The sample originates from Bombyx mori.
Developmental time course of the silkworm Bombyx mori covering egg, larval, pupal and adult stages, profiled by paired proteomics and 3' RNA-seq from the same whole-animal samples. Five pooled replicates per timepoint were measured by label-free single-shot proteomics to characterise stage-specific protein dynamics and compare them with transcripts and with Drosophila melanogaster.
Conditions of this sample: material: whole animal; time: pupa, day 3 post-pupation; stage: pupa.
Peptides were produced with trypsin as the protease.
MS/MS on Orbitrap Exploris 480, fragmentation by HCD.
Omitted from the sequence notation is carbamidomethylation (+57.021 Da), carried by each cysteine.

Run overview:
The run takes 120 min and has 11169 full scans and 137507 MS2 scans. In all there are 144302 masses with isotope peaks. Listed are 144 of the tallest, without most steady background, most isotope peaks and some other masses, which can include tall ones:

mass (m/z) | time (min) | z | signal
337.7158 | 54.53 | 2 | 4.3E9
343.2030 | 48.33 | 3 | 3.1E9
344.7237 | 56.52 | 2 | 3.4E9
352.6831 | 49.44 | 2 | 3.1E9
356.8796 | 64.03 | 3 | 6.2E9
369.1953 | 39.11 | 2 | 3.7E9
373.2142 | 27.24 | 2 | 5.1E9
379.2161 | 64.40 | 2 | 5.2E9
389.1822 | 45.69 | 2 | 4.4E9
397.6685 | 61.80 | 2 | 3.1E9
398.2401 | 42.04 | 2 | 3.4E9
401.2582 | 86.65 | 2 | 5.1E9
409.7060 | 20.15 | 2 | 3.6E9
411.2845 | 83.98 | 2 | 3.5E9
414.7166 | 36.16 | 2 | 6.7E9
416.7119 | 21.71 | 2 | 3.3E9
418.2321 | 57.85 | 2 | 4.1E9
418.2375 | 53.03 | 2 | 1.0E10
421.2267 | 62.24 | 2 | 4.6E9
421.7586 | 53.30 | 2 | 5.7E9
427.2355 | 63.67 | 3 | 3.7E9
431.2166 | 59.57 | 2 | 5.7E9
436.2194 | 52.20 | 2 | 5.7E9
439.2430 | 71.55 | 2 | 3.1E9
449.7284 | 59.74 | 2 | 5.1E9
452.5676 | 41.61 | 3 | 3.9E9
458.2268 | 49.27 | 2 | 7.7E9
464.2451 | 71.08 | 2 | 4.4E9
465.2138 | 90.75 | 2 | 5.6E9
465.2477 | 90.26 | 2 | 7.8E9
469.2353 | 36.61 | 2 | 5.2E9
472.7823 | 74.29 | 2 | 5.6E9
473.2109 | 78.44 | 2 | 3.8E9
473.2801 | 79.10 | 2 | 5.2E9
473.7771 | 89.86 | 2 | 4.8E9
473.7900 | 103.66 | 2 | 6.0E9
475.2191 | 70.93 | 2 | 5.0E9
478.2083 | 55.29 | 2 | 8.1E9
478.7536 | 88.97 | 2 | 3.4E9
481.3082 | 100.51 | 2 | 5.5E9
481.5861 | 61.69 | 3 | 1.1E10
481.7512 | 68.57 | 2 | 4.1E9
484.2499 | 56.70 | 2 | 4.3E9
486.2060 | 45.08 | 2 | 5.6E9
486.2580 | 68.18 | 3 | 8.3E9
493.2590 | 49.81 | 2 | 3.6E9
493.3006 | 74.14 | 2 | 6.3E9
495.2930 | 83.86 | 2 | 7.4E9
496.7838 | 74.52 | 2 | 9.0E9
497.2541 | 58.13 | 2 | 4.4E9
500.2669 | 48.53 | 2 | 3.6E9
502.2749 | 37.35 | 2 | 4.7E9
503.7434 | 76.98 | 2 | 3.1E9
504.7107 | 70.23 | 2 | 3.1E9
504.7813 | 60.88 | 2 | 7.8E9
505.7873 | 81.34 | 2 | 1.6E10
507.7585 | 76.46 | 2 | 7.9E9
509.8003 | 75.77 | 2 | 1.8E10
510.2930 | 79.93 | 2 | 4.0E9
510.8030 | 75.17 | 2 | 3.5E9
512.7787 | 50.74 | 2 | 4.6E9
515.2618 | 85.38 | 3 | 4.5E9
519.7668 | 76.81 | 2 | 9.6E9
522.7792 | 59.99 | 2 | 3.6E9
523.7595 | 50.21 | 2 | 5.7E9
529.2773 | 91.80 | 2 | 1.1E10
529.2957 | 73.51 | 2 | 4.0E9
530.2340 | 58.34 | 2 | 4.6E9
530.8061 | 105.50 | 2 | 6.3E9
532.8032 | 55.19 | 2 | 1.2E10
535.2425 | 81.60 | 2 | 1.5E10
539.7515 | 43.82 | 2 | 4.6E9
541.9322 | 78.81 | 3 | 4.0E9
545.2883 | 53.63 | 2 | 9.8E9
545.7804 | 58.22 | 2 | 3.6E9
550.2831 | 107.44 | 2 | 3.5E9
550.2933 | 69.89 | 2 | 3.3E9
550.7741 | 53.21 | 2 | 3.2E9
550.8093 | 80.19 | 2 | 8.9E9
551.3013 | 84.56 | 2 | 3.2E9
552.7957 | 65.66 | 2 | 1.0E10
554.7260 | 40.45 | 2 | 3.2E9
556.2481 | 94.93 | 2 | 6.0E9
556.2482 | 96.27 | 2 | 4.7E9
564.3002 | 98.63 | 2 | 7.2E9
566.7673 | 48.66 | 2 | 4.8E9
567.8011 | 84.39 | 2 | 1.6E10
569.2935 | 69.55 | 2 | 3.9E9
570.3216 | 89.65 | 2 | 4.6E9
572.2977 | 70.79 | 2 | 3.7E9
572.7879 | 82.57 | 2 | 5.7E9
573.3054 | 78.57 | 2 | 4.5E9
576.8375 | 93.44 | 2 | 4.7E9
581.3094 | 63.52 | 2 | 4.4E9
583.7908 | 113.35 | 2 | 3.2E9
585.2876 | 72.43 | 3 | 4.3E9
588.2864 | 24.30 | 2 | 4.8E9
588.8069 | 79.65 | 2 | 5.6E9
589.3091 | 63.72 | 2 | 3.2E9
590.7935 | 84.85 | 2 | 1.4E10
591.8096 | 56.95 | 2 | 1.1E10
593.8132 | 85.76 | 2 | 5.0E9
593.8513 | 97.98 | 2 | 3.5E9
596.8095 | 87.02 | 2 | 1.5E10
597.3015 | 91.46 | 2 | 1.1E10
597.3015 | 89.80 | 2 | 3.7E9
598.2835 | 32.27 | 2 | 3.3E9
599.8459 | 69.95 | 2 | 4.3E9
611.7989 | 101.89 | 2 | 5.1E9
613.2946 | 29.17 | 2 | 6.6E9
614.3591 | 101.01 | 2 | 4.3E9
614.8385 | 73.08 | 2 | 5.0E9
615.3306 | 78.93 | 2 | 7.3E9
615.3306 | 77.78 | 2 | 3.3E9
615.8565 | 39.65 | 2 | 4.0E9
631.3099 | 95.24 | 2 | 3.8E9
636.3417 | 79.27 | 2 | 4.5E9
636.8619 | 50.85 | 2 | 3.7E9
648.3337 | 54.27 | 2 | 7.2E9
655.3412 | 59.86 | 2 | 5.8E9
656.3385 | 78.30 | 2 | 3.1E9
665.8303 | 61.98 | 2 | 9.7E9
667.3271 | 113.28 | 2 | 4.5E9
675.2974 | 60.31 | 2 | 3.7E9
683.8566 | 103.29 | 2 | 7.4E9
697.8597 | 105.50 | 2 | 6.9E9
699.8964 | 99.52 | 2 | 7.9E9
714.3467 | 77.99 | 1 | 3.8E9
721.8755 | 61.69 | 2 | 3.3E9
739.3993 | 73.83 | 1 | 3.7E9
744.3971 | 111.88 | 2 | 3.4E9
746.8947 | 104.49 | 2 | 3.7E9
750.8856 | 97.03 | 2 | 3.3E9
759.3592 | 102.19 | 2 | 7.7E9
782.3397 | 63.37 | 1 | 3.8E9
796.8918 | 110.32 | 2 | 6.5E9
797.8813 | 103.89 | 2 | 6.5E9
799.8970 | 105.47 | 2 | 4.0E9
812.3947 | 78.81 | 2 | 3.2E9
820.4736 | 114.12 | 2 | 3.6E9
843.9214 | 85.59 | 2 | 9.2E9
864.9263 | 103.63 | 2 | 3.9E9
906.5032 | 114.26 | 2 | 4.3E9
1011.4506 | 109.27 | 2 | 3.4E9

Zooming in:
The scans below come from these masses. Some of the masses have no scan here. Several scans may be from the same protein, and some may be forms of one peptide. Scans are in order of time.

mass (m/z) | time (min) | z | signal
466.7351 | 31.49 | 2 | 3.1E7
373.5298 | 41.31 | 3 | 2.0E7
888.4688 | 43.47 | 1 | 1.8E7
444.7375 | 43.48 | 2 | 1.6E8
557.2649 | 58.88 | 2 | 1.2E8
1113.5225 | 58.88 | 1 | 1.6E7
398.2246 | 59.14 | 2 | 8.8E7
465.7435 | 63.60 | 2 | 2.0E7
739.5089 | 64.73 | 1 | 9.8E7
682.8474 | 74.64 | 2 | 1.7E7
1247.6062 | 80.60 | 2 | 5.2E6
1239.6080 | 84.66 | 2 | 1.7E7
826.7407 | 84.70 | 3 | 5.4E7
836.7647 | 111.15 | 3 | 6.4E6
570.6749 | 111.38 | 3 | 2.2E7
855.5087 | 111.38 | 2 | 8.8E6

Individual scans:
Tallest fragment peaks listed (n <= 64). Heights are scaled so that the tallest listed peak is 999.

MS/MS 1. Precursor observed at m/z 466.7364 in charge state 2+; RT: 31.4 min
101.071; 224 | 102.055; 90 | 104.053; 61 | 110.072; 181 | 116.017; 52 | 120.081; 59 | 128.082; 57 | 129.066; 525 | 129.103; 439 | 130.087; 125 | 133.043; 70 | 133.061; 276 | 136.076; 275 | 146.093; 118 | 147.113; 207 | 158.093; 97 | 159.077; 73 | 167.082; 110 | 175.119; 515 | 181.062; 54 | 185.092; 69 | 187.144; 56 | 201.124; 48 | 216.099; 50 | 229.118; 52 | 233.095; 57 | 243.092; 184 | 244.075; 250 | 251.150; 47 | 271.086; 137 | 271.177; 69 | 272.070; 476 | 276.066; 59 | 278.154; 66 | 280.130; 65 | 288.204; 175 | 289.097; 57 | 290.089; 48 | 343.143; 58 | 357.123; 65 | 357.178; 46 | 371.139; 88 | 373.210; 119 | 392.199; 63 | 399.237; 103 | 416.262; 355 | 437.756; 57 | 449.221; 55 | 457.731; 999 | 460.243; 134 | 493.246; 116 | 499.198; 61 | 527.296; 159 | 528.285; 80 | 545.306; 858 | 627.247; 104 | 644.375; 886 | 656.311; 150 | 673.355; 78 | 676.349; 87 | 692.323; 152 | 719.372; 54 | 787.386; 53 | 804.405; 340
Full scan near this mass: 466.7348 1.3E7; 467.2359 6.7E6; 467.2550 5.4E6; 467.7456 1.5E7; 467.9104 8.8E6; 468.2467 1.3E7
First choice: QCVEQIR, confident
Protein: Alpha-1,4 glucan phosphorylase (100144545, B2CMB5)
Peak identities:
101.071 → a1
102.055 → Imm-E
133.043 → Imm-C(cam)
158.093 → y1-NH3
175.119 → y1
201.124 → VE-CO internal
229.118 → VE internal
271.086 → b2-H2O
271.177 → y2-NH3
272.070 → b2-NH3
288.204 → y2
289.097 → b2
357.178 → VEQ internal
371.139 → b3-NH3
399.237 → y3-NH3
416.262 → y3
457.731 → parent-H2O²⁺
499.198 → b4-H2O
527.296 → y4-H2O
528.285 → y4-NH3
545.306 → y4
644.375 → y5
787.386 → y6-NH3
804.405 → y6

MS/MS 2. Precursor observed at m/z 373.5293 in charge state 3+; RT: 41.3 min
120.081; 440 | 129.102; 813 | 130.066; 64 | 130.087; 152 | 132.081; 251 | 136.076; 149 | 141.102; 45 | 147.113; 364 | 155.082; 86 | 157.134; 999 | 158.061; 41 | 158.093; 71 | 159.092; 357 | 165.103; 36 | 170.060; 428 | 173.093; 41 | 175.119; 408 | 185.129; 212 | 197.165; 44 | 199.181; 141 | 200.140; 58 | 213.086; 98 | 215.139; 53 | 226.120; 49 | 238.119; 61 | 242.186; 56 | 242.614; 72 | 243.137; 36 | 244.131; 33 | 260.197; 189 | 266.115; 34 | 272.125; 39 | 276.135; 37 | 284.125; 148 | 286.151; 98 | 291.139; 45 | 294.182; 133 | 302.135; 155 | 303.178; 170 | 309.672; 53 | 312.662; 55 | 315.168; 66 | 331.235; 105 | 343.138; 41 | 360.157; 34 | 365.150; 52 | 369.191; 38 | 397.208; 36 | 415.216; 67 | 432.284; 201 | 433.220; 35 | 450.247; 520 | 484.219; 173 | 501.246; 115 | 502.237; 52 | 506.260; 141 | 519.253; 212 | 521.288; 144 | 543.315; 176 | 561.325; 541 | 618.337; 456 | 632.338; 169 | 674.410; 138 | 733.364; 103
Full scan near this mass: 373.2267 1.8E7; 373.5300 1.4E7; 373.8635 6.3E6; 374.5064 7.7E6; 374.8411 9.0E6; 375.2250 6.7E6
First choice: WAKDPAFQR, confident
Protein: Alpha-1,4 glucan phosphorylase (100144545, B2CMB5)
Peak identities:
120.081 → Imm-F
158.093 → y1-NH3
159.092 → Imm-W
175.119 → y1
242.614 → b4-NH3²⁺
284.125 → DPA internal
286.151 → y2-NH3
291.139 → b5-NH3²⁺
303.178 → y2
309.672 → y5²⁺
315.168 → AKD internal
369.191 → b3-NH3
433.220 → y3-NH3
450.247 → y3
484.219 → b4-NH3
501.246 → b4
521.288 → y4
618.337 → y5
733.364 → y6

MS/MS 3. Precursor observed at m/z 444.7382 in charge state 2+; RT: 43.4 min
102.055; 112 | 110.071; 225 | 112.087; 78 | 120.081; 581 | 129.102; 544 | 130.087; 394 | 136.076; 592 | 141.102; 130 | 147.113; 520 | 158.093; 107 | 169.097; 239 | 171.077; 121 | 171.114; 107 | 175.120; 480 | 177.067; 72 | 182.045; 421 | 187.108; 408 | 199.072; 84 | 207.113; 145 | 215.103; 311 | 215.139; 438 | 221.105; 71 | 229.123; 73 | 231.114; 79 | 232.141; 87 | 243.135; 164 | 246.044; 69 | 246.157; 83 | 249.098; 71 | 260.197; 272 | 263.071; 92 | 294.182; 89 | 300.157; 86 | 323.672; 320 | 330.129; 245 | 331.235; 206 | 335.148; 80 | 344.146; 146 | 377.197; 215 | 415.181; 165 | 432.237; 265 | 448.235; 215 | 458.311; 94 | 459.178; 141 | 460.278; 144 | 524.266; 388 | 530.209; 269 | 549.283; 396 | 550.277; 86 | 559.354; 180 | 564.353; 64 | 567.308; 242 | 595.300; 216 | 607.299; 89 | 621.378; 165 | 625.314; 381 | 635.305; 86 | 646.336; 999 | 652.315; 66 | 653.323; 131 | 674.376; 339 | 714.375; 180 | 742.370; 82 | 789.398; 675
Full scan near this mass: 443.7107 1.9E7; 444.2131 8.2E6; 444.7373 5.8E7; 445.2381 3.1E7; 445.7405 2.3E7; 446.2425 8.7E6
First choice: VDDVEALK, confident
Protein: Alpha-1,4 glucan phosphorylase (100144545, B2CMB5)
Peak identities:
102.055 → Imm-E
129.102 → y1-H2O
130.087 → y1-NH3
147.113 → y1
187.108 → a2
215.103 → b2
260.197 → y2
300.157 → VEA internal
330.129 → b3
331.235 → y3
344.146 → DVE internal
415.181 → DVEA internal
460.278 → y4
559.354 → y5
674.376 → y6
742.370 → b7
789.398 → y7

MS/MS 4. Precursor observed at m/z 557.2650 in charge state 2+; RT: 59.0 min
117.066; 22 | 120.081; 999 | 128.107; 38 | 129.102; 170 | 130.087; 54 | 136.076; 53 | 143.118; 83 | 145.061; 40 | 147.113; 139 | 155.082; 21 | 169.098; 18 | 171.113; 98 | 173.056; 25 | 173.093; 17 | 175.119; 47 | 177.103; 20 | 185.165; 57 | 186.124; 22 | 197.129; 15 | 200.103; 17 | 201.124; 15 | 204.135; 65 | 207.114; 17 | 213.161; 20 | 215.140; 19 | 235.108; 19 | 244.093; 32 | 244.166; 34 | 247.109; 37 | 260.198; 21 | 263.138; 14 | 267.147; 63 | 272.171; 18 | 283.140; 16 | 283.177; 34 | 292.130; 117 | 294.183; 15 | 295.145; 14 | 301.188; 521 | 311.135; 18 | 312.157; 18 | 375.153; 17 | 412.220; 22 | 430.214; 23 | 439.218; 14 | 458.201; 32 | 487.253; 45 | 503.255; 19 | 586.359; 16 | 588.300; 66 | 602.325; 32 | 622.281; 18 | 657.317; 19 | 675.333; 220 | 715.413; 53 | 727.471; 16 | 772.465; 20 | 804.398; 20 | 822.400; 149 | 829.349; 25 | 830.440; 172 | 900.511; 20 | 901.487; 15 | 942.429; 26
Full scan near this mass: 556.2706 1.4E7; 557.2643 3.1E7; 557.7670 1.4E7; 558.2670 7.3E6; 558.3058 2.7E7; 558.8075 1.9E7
First choice: SGFFSTGEPGK, confident
Protein: Alpha-1,4 glucan phosphorylase (100144545, B2CMB5)
Peak identities:
117.066 → a2
120.081 → Imm-F
129.102 → y1-H2O
130.087 → y1-NH3
145.061 → b2
147.113 → y1
155.082 → PG internal
186.124 → y2-H2O
204.135 → y2
207.114 → FS-CO internal
235.108 → FS internal
267.147 → FF-CO internal
283.177 → y3-H2O
292.130 → b3
295.145 → FF internal
301.188 → y3
375.153 → STGE internal
412.220 → y4-H2O
487.253 → y5
588.300 → y6
657.317 → y7-H2O
675.333 → y7
804.398 → y8-H2O
822.400 → y8

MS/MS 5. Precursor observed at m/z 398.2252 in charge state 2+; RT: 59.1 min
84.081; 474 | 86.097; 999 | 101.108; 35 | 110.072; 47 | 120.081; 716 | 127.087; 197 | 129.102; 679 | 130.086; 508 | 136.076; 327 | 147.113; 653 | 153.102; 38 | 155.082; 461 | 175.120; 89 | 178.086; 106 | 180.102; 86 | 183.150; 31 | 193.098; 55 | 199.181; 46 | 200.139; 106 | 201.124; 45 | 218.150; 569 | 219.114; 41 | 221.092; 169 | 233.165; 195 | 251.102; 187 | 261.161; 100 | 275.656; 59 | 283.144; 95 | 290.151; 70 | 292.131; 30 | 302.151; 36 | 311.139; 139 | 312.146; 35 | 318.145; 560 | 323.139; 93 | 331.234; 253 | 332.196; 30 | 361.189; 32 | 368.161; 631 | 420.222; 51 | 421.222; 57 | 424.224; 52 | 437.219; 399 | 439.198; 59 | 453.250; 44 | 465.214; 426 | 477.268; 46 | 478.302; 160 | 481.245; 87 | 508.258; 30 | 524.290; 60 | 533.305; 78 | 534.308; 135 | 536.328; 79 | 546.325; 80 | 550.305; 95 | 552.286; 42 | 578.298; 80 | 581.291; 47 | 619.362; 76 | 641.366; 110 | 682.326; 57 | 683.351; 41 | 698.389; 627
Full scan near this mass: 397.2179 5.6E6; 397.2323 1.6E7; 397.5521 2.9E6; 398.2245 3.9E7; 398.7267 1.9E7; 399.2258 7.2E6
First choice: PGYFIAK, confident
Protein: Alpha-1,4 glucan phosphorylase (100144545, B2CMB5)
Peak identities:
84.081 → Imm-K-NH3
86.097 → Imm-L/I
101.108 → Imm-K
120.081 → Imm-F
127.087 → a2
129.102 → y1-H2O
130.086 → y1-NH3
136.076 → Imm-Y
147.113 → y1
155.082 → b2
193.098 → GY-CO internal
200.139 → y2-H2O
201.124 → y2-NH3
218.150 → y2
221.092 → GY internal
233.165 → FI-CO internal
261.161 → FI internal
283.144 → YF-CO internal
290.151 → a3
311.139 → YF internal
318.145 → b3
331.234 → y3
332.196 → FIA internal
368.161 → GYF internal
424.224 → YFI internal
437.219 → a4
465.214 → b4
478.302 → y4
481.245 → GYFI internal
550.305 → a5
578.298 → b5
641.366 → y5
698.389 → y6

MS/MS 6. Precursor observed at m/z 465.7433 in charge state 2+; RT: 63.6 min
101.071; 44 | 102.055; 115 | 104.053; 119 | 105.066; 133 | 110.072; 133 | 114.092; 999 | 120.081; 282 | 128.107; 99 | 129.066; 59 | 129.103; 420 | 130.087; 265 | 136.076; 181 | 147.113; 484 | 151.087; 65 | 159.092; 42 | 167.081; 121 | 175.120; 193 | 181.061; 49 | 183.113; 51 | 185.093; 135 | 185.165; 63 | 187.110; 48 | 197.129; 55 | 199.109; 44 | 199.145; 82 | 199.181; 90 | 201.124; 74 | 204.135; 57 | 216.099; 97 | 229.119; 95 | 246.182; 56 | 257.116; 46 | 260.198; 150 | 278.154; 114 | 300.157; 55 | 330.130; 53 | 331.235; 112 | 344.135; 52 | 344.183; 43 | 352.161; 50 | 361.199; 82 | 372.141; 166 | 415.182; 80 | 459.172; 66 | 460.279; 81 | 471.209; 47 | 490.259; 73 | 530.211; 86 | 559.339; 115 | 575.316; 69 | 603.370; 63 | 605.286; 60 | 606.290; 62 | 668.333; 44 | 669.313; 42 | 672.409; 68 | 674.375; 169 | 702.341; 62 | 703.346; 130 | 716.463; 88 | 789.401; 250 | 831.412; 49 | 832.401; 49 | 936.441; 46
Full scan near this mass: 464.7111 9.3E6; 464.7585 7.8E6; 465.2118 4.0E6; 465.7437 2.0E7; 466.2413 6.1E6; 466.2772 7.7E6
Compared with scan 3, this peptide measures about 42.01 Da heavier. The peaks in common include scan 3's y1, y2, y3, y4, y6 and y7. Moved by the same mass: that scan's b2 to 257.116, b3 to 372.141.
First choice: [Acetyl]-VDDVEALK, probable
Protein: Alpha-1,4 glucan phosphorylase (100144545, B2CMB5)
Peak identities:
102.055 → Imm-E
114.092 → a1
129.103 → y1-H2O
130.087 → y1-NH3
147.113 → y1
229.119 → a2
257.116 → b2
260.198 → y2
300.157 → VEA internal
330.130 → DDV internal
331.235 → y3
372.141 → b3
415.182 → DVEA internal
459.172 → DDVE internal
460.279 → y4
471.209 → b4
674.375 → y6
789.401 → y7

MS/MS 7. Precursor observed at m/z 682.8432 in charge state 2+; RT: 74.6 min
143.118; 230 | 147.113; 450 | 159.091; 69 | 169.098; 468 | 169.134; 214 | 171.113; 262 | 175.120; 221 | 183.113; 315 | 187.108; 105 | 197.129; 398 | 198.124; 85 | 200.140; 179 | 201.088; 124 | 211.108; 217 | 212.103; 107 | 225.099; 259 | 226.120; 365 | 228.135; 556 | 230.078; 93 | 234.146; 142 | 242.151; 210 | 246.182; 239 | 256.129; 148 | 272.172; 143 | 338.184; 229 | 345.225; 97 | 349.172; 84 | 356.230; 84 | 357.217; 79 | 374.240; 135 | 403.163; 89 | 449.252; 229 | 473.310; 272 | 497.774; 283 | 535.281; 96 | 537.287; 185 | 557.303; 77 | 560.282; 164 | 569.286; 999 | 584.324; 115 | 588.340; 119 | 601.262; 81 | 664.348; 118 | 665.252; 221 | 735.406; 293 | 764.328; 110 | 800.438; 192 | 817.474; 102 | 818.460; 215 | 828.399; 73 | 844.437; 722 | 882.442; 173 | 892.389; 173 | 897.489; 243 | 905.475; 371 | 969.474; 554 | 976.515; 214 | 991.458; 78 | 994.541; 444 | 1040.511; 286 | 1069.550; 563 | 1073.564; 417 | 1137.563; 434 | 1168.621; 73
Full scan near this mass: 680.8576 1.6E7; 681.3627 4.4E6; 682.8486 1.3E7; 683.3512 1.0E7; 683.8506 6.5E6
First choice: INPASM[Oxidation]FDVQVK, probable
Protein: Alpha-1,4 glucan phosphorylase (100144545, B2CMB5)
Peak identities:
147.113 → y1
200.140 → a2
211.108 → b2-NH3
228.135 → b2
246.182 → y2
256.129 → PAS internal
356.230 → y3-H2O
357.217 → y3-NH3
374.240 → y3
403.163 → PASM[Oxidation] internal
473.310 → y4
537.287 → y10-CH4SO²⁺
560.282 → y10-H2O²⁺
569.286 → y10²⁺
588.340 → y5
735.406 → y6
882.442 → y7
892.389 → b8
905.475 → y8-CH4SO
969.474 → y8
976.515 → y9-CH4SO
991.458 → b9
1040.511 → y9
1073.564 → y10-CH4SO
1137.563 → y10

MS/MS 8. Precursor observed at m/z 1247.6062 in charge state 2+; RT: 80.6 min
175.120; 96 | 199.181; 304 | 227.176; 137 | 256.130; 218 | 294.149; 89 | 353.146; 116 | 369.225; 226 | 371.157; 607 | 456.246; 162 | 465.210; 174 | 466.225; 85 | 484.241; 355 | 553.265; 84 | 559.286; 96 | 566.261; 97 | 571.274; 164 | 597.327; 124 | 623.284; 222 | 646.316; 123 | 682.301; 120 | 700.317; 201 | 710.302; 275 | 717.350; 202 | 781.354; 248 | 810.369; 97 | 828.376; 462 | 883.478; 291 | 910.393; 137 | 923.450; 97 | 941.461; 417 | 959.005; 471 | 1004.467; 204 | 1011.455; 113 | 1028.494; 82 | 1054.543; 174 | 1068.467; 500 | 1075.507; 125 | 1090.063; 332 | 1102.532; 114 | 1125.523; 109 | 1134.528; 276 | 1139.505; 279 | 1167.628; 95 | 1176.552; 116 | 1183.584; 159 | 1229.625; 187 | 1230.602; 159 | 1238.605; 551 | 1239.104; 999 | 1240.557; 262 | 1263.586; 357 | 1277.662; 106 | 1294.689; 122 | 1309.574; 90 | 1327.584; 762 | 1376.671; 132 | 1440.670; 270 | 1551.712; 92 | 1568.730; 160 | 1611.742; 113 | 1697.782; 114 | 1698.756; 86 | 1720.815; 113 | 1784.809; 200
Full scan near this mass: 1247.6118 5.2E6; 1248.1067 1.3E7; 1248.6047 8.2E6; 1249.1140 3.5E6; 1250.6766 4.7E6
First choice: IIPASDLSEQISTAGTEASGTGNM[Oxidation]K, confident
Protein: Alpha-1,4 glucan phosphorylase (100144545, B2CMB5)
Peak identities:
199.181 → a2
227.176 → b2
256.130 → PAS internal
294.149 → y2
371.157 → PASD internal
465.210 → y4
484.241 → PASDL internal
559.286 → y6-CH4SO
566.261 → y5
571.274 → PASDLS internal
597.327 → b6
623.284 → y6
646.316 → y7-CH4SO
717.350 → y8-CH4SO
781.354 → y8
910.393 → y9
1004.467 → y11-CH4SO
1011.455 → y10
1054.543 → b10
1068.467 → y11
1075.507 → y12-CH4SO
1125.523 → y23-H2O²⁺
1134.528 → y23²⁺
1139.505 → y12
1167.628 → b11
1176.552 → y13-CH4SO
1238.605 → parent-H2O²⁺
1239.104 → parent-NH3²⁺
1240.557 → y13
1263.586 → y14-CH4SO
1309.574 → y14-H2O
1327.584 → y14
1376.671 → y15-CH4SO
1440.670 → y15
1551.712 → y16-NH3
1568.730 → y16
1697.782 → y17
1720.815 → y18-CH4SO
1784.809 → y18

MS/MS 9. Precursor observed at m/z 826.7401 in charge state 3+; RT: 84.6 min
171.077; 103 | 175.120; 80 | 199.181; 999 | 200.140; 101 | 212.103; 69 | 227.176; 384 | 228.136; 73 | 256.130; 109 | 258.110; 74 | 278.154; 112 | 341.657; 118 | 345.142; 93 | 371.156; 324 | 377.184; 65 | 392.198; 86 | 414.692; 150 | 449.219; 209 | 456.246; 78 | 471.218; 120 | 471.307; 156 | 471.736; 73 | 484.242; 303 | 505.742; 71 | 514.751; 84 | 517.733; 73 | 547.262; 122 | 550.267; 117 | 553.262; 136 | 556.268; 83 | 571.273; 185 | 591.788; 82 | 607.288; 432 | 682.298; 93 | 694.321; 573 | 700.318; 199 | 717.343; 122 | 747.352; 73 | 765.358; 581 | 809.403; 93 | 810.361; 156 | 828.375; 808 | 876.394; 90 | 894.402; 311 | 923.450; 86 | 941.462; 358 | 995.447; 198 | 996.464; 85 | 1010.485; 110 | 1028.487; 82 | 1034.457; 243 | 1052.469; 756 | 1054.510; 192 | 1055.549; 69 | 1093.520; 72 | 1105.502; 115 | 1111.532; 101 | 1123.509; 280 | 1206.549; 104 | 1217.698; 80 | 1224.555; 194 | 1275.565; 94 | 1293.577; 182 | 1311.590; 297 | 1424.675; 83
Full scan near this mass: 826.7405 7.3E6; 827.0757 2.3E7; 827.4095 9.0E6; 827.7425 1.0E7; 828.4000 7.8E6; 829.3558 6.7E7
Against scan 8, the neutral mass is about 16.00 Da lighter. The peaks in common include scan 8's b2. Moved by the same mass: that scan's y2 to 278.154, y4 to 449.219, y5 to 550.267, y6 to 607.288, y8 to 765.358.
First choice: IIPASDLSEQISTAGTEASGTGNMK, confident
Protein: Alpha-1,4 glucan phosphorylase (100144545, B2CMB5)
Peak identities:
199.181 → a2
227.176 → b2
256.130 → PAS internal
258.110 → EQ internal
278.154 → y2
345.142 → SEQ internal
371.156 → PASD internal
392.198 → y3
449.219 → y4
484.242 → PASDL internal
517.733 → y11-H2O²⁺
550.267 → y5
571.273 → PASDLS internal
607.288 → y6
694.321 → y7
747.352 → y8-H2O
765.358 → y8
876.394 → y9-H2O
894.402 → y9
995.447 → y10
1034.457 → y11-H2O
1052.469 → y11
1105.502 → y12-H2O
1123.509 → y12
1206.549 → y13-H2O
1224.555 → y13
1293.577 → y14-H2O
1311.590 → y14
1424.675 → y15

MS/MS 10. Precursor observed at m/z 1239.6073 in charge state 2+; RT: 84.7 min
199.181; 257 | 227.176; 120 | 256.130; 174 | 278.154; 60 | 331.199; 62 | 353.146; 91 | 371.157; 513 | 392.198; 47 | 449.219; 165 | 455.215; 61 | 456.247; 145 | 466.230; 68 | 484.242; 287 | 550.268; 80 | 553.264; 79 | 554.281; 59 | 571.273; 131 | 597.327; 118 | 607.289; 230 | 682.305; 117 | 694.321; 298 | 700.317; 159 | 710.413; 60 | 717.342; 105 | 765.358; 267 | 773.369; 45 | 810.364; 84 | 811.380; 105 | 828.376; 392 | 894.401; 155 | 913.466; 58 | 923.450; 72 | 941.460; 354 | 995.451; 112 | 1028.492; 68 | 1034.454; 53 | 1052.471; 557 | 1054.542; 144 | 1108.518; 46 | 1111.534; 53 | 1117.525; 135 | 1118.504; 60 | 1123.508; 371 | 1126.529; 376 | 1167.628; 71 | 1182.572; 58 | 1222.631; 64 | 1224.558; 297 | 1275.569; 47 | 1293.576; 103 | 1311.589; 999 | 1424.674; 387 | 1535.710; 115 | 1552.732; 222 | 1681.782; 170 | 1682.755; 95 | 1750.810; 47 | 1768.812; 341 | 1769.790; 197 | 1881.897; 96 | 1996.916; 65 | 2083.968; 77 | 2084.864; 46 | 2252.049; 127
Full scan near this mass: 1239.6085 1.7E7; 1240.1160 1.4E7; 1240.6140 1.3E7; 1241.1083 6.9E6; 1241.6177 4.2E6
Same neutral mass as scan 9, at another charge and at about the same time. Recurring here: scan 9's y8, y9, y10, y11, y12, y13, y14 and y15.
First choice: IIPASDLSEQISTAGTEASGTGNMK, confident
Protein: Alpha-1,4 glucan phosphorylase (100144545, B2CMB5)
Peak identities:
199.181 → a2
227.176 → b2
256.130 → PAS internal
278.154 → y2
371.157 → PASD internal
392.198 → y3
449.219 → y4
484.242 → PASDL internal
550.268 → y5
571.273 → PASDLS internal
597.327 → b6
607.289 → y6
694.321 → y7
710.413 → b7
765.358 → y8
894.401 → y9
995.451 → y10
1034.454 → y11-H2O
1052.471 → y11
1054.542 → b10
1117.525 → y23-H2O²⁺
1123.508 → y12
1126.529 → y23²⁺
1167.628 → b11
1224.558 → y13
1293.576 → y14-H2O
1311.589 → y14
1424.674 → y15
1535.710 → y16-NH3
1552.732 → y16
1681.782 → y17
1750.810 → y18-H2O
1768.812 → y18
1881.897 → y19
1996.916 → y20
2083.968 → y21
2252.049 → y23

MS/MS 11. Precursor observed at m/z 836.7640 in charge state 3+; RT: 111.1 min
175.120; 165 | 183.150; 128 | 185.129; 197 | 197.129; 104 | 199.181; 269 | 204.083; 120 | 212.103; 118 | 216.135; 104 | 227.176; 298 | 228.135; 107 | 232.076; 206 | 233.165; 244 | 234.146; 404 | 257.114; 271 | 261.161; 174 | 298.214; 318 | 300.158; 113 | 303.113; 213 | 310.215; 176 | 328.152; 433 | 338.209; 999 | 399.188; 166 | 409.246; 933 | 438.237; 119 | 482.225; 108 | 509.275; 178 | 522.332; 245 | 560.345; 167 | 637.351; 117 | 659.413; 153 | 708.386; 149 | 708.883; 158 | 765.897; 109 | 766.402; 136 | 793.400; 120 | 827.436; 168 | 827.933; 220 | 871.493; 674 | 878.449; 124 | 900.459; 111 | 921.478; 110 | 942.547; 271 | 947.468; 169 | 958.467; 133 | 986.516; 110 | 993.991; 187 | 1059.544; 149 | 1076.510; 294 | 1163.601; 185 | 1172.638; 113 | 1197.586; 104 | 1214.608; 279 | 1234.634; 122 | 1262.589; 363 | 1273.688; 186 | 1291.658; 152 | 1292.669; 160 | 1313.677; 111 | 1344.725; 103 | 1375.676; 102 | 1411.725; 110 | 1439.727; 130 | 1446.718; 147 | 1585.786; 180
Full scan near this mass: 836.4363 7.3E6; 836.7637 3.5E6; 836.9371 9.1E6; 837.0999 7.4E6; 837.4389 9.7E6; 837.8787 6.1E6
First choice: [Gln->pyro-Glu]-QIIALACAVGNTVNNDPDVGDKLK, confident
Protein: Alpha-1,4 glucan phosphorylase (100144545, B2CMB5)
Peak identities:
197.129 → a2
228.135 → AVG internal
298.214 → IIA internal
303.113 → ACA internal
310.215 → a3
338.209 → b3
409.246 → b4
522.332 → b5
560.345 → y5
659.413 → y6
793.400 → y15²⁺
871.493 → y8
878.449 → y17²⁺
958.467 → y18²⁺
986.516 → y9
993.991 → y19²⁺
1197.586 → y11-NH3
1214.608 → y11
1313.677 → y12
1585.786 → y15

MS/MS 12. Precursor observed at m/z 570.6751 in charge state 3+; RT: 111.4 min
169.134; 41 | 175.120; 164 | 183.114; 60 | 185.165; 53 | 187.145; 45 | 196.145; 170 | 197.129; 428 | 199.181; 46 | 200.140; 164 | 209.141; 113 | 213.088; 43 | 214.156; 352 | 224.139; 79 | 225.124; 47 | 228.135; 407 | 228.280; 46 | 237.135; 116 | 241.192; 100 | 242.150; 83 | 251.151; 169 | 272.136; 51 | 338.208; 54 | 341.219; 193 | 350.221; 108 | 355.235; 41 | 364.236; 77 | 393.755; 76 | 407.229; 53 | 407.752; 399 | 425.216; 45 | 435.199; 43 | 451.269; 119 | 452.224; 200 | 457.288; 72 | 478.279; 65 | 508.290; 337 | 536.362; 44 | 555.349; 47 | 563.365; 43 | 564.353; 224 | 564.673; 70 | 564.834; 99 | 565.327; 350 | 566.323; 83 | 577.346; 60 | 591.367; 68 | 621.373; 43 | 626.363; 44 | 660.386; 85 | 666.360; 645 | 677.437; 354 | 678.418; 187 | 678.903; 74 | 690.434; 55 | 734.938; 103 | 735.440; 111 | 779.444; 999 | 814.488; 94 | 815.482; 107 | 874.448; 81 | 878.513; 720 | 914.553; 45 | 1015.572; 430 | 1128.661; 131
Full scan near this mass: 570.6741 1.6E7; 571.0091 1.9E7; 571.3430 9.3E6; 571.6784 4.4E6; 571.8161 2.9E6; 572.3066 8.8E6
First choice: QLLNILHVITLYNR, confident
Protein: Alpha-1,4 glucan phosphorylase (100144545, B2CMB5)
Peak identities:
175.120 → y1
200.140 → LN-CO internal
209.141 → HV-CO internal
214.156 → a2
224.139 → b2-H2O
225.124 → b2-NH3
228.135 → LN internal
237.135 → HV internal
242.150 → b2
251.151 → LH internal
272.136 → y2-NH3
338.208 → b3-NH3
341.219 → LLN internal
350.221 → LHV internal
355.235 → b3
364.236 → ILH internal
407.752 → b7-H2O²⁺
435.199 → y3-NH3
451.269 → b4-H2O
452.224 → y3
457.288 → b8-H2O²⁺
478.279 → NILH internal
508.290 → y8²⁺
564.353 → b5-H2O
564.673 → parent-H2O³⁺
564.834 → y9²⁺
621.373 → y10²⁺
666.360 → y5
677.437 → b6-H2O
678.418 → b6-NH3
734.938 → y12²⁺
735.440 → y12²⁺ isotope
779.444 → y6
815.482 → b7-NH3
878.513 → y7
914.553 → b8-NH3
1015.572 → y8
1128.661 → y9

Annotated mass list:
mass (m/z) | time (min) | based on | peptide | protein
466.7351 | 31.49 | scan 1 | QCVEQIR | Alpha-1,4 glucan phosphorylase (B2CMB5)
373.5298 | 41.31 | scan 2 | WAKDPAFQR | Alpha-1,4 glucan phosphorylase (B2CMB5)
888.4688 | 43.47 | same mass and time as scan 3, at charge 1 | VDDVEALK | Alpha-1,4 glucan phosphorylase (B2CMB5)
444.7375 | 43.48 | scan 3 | VDDVEALK | Alpha-1,4 glucan phosphorylase (B2CMB5)
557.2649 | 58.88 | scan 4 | SGFFSTGEPGK | Alpha-1,4 glucan phosphorylase (B2CMB5)
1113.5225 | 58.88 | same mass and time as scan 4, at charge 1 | SGFFSTGEPGK | Alpha-1,4 glucan phosphorylase (B2CMB5)
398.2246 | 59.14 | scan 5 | PGYFIAK | Alpha-1,4 glucan phosphorylase (B2CMB5)
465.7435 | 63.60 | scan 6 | [Acetyl]-VDDVEALK | Alpha-1,4 glucan phosphorylase (B2CMB5)
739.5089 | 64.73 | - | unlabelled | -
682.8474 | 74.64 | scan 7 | INPASM[Oxidation]FDVQVK | Alpha-1,4 glucan phosphorylase (B2CMB5)
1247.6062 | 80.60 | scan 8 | IIPASDLSEQISTAGTEASGTGNM[Oxidation]K | Alpha-1,4 glucan phosphorylase (B2CMB5)
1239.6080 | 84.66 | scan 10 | IIPASDLSEQISTAGTEASGTGNMK | Alpha-1,4 glucan phosphorylase (B2CMB5)
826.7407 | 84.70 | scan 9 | IIPASDLSEQISTAGTEASGTGNMK | Alpha-1,4 glucan phosphorylase (B2CMB5)
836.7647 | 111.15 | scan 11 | [Gln->pyro-Glu]-QIIALACAVGNTVNNDPDVGDKLK | Alpha-1,4 glucan phosphorylase (B2CMB5)
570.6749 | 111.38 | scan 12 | QLLNILHVITLYNR | Alpha-1,4 glucan phosphorylase (B2CMB5)
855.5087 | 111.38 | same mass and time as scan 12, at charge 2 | QLLNILHVITLYNR | Alpha-1,4 glucan phosphorylase (B2CMB5)

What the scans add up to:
- Scans 1, 2, 3, 4, 5, 6, 7, 8, 9, 10, 11 and 12: 9 peptides of Alpha-1,4 glucan phosphorylase (100144545, B2CMB5). These scans cover residues 524-532, 557-568, 576-589, 611-641, 656-680, 715-722 and 740-757 of its 841 residues.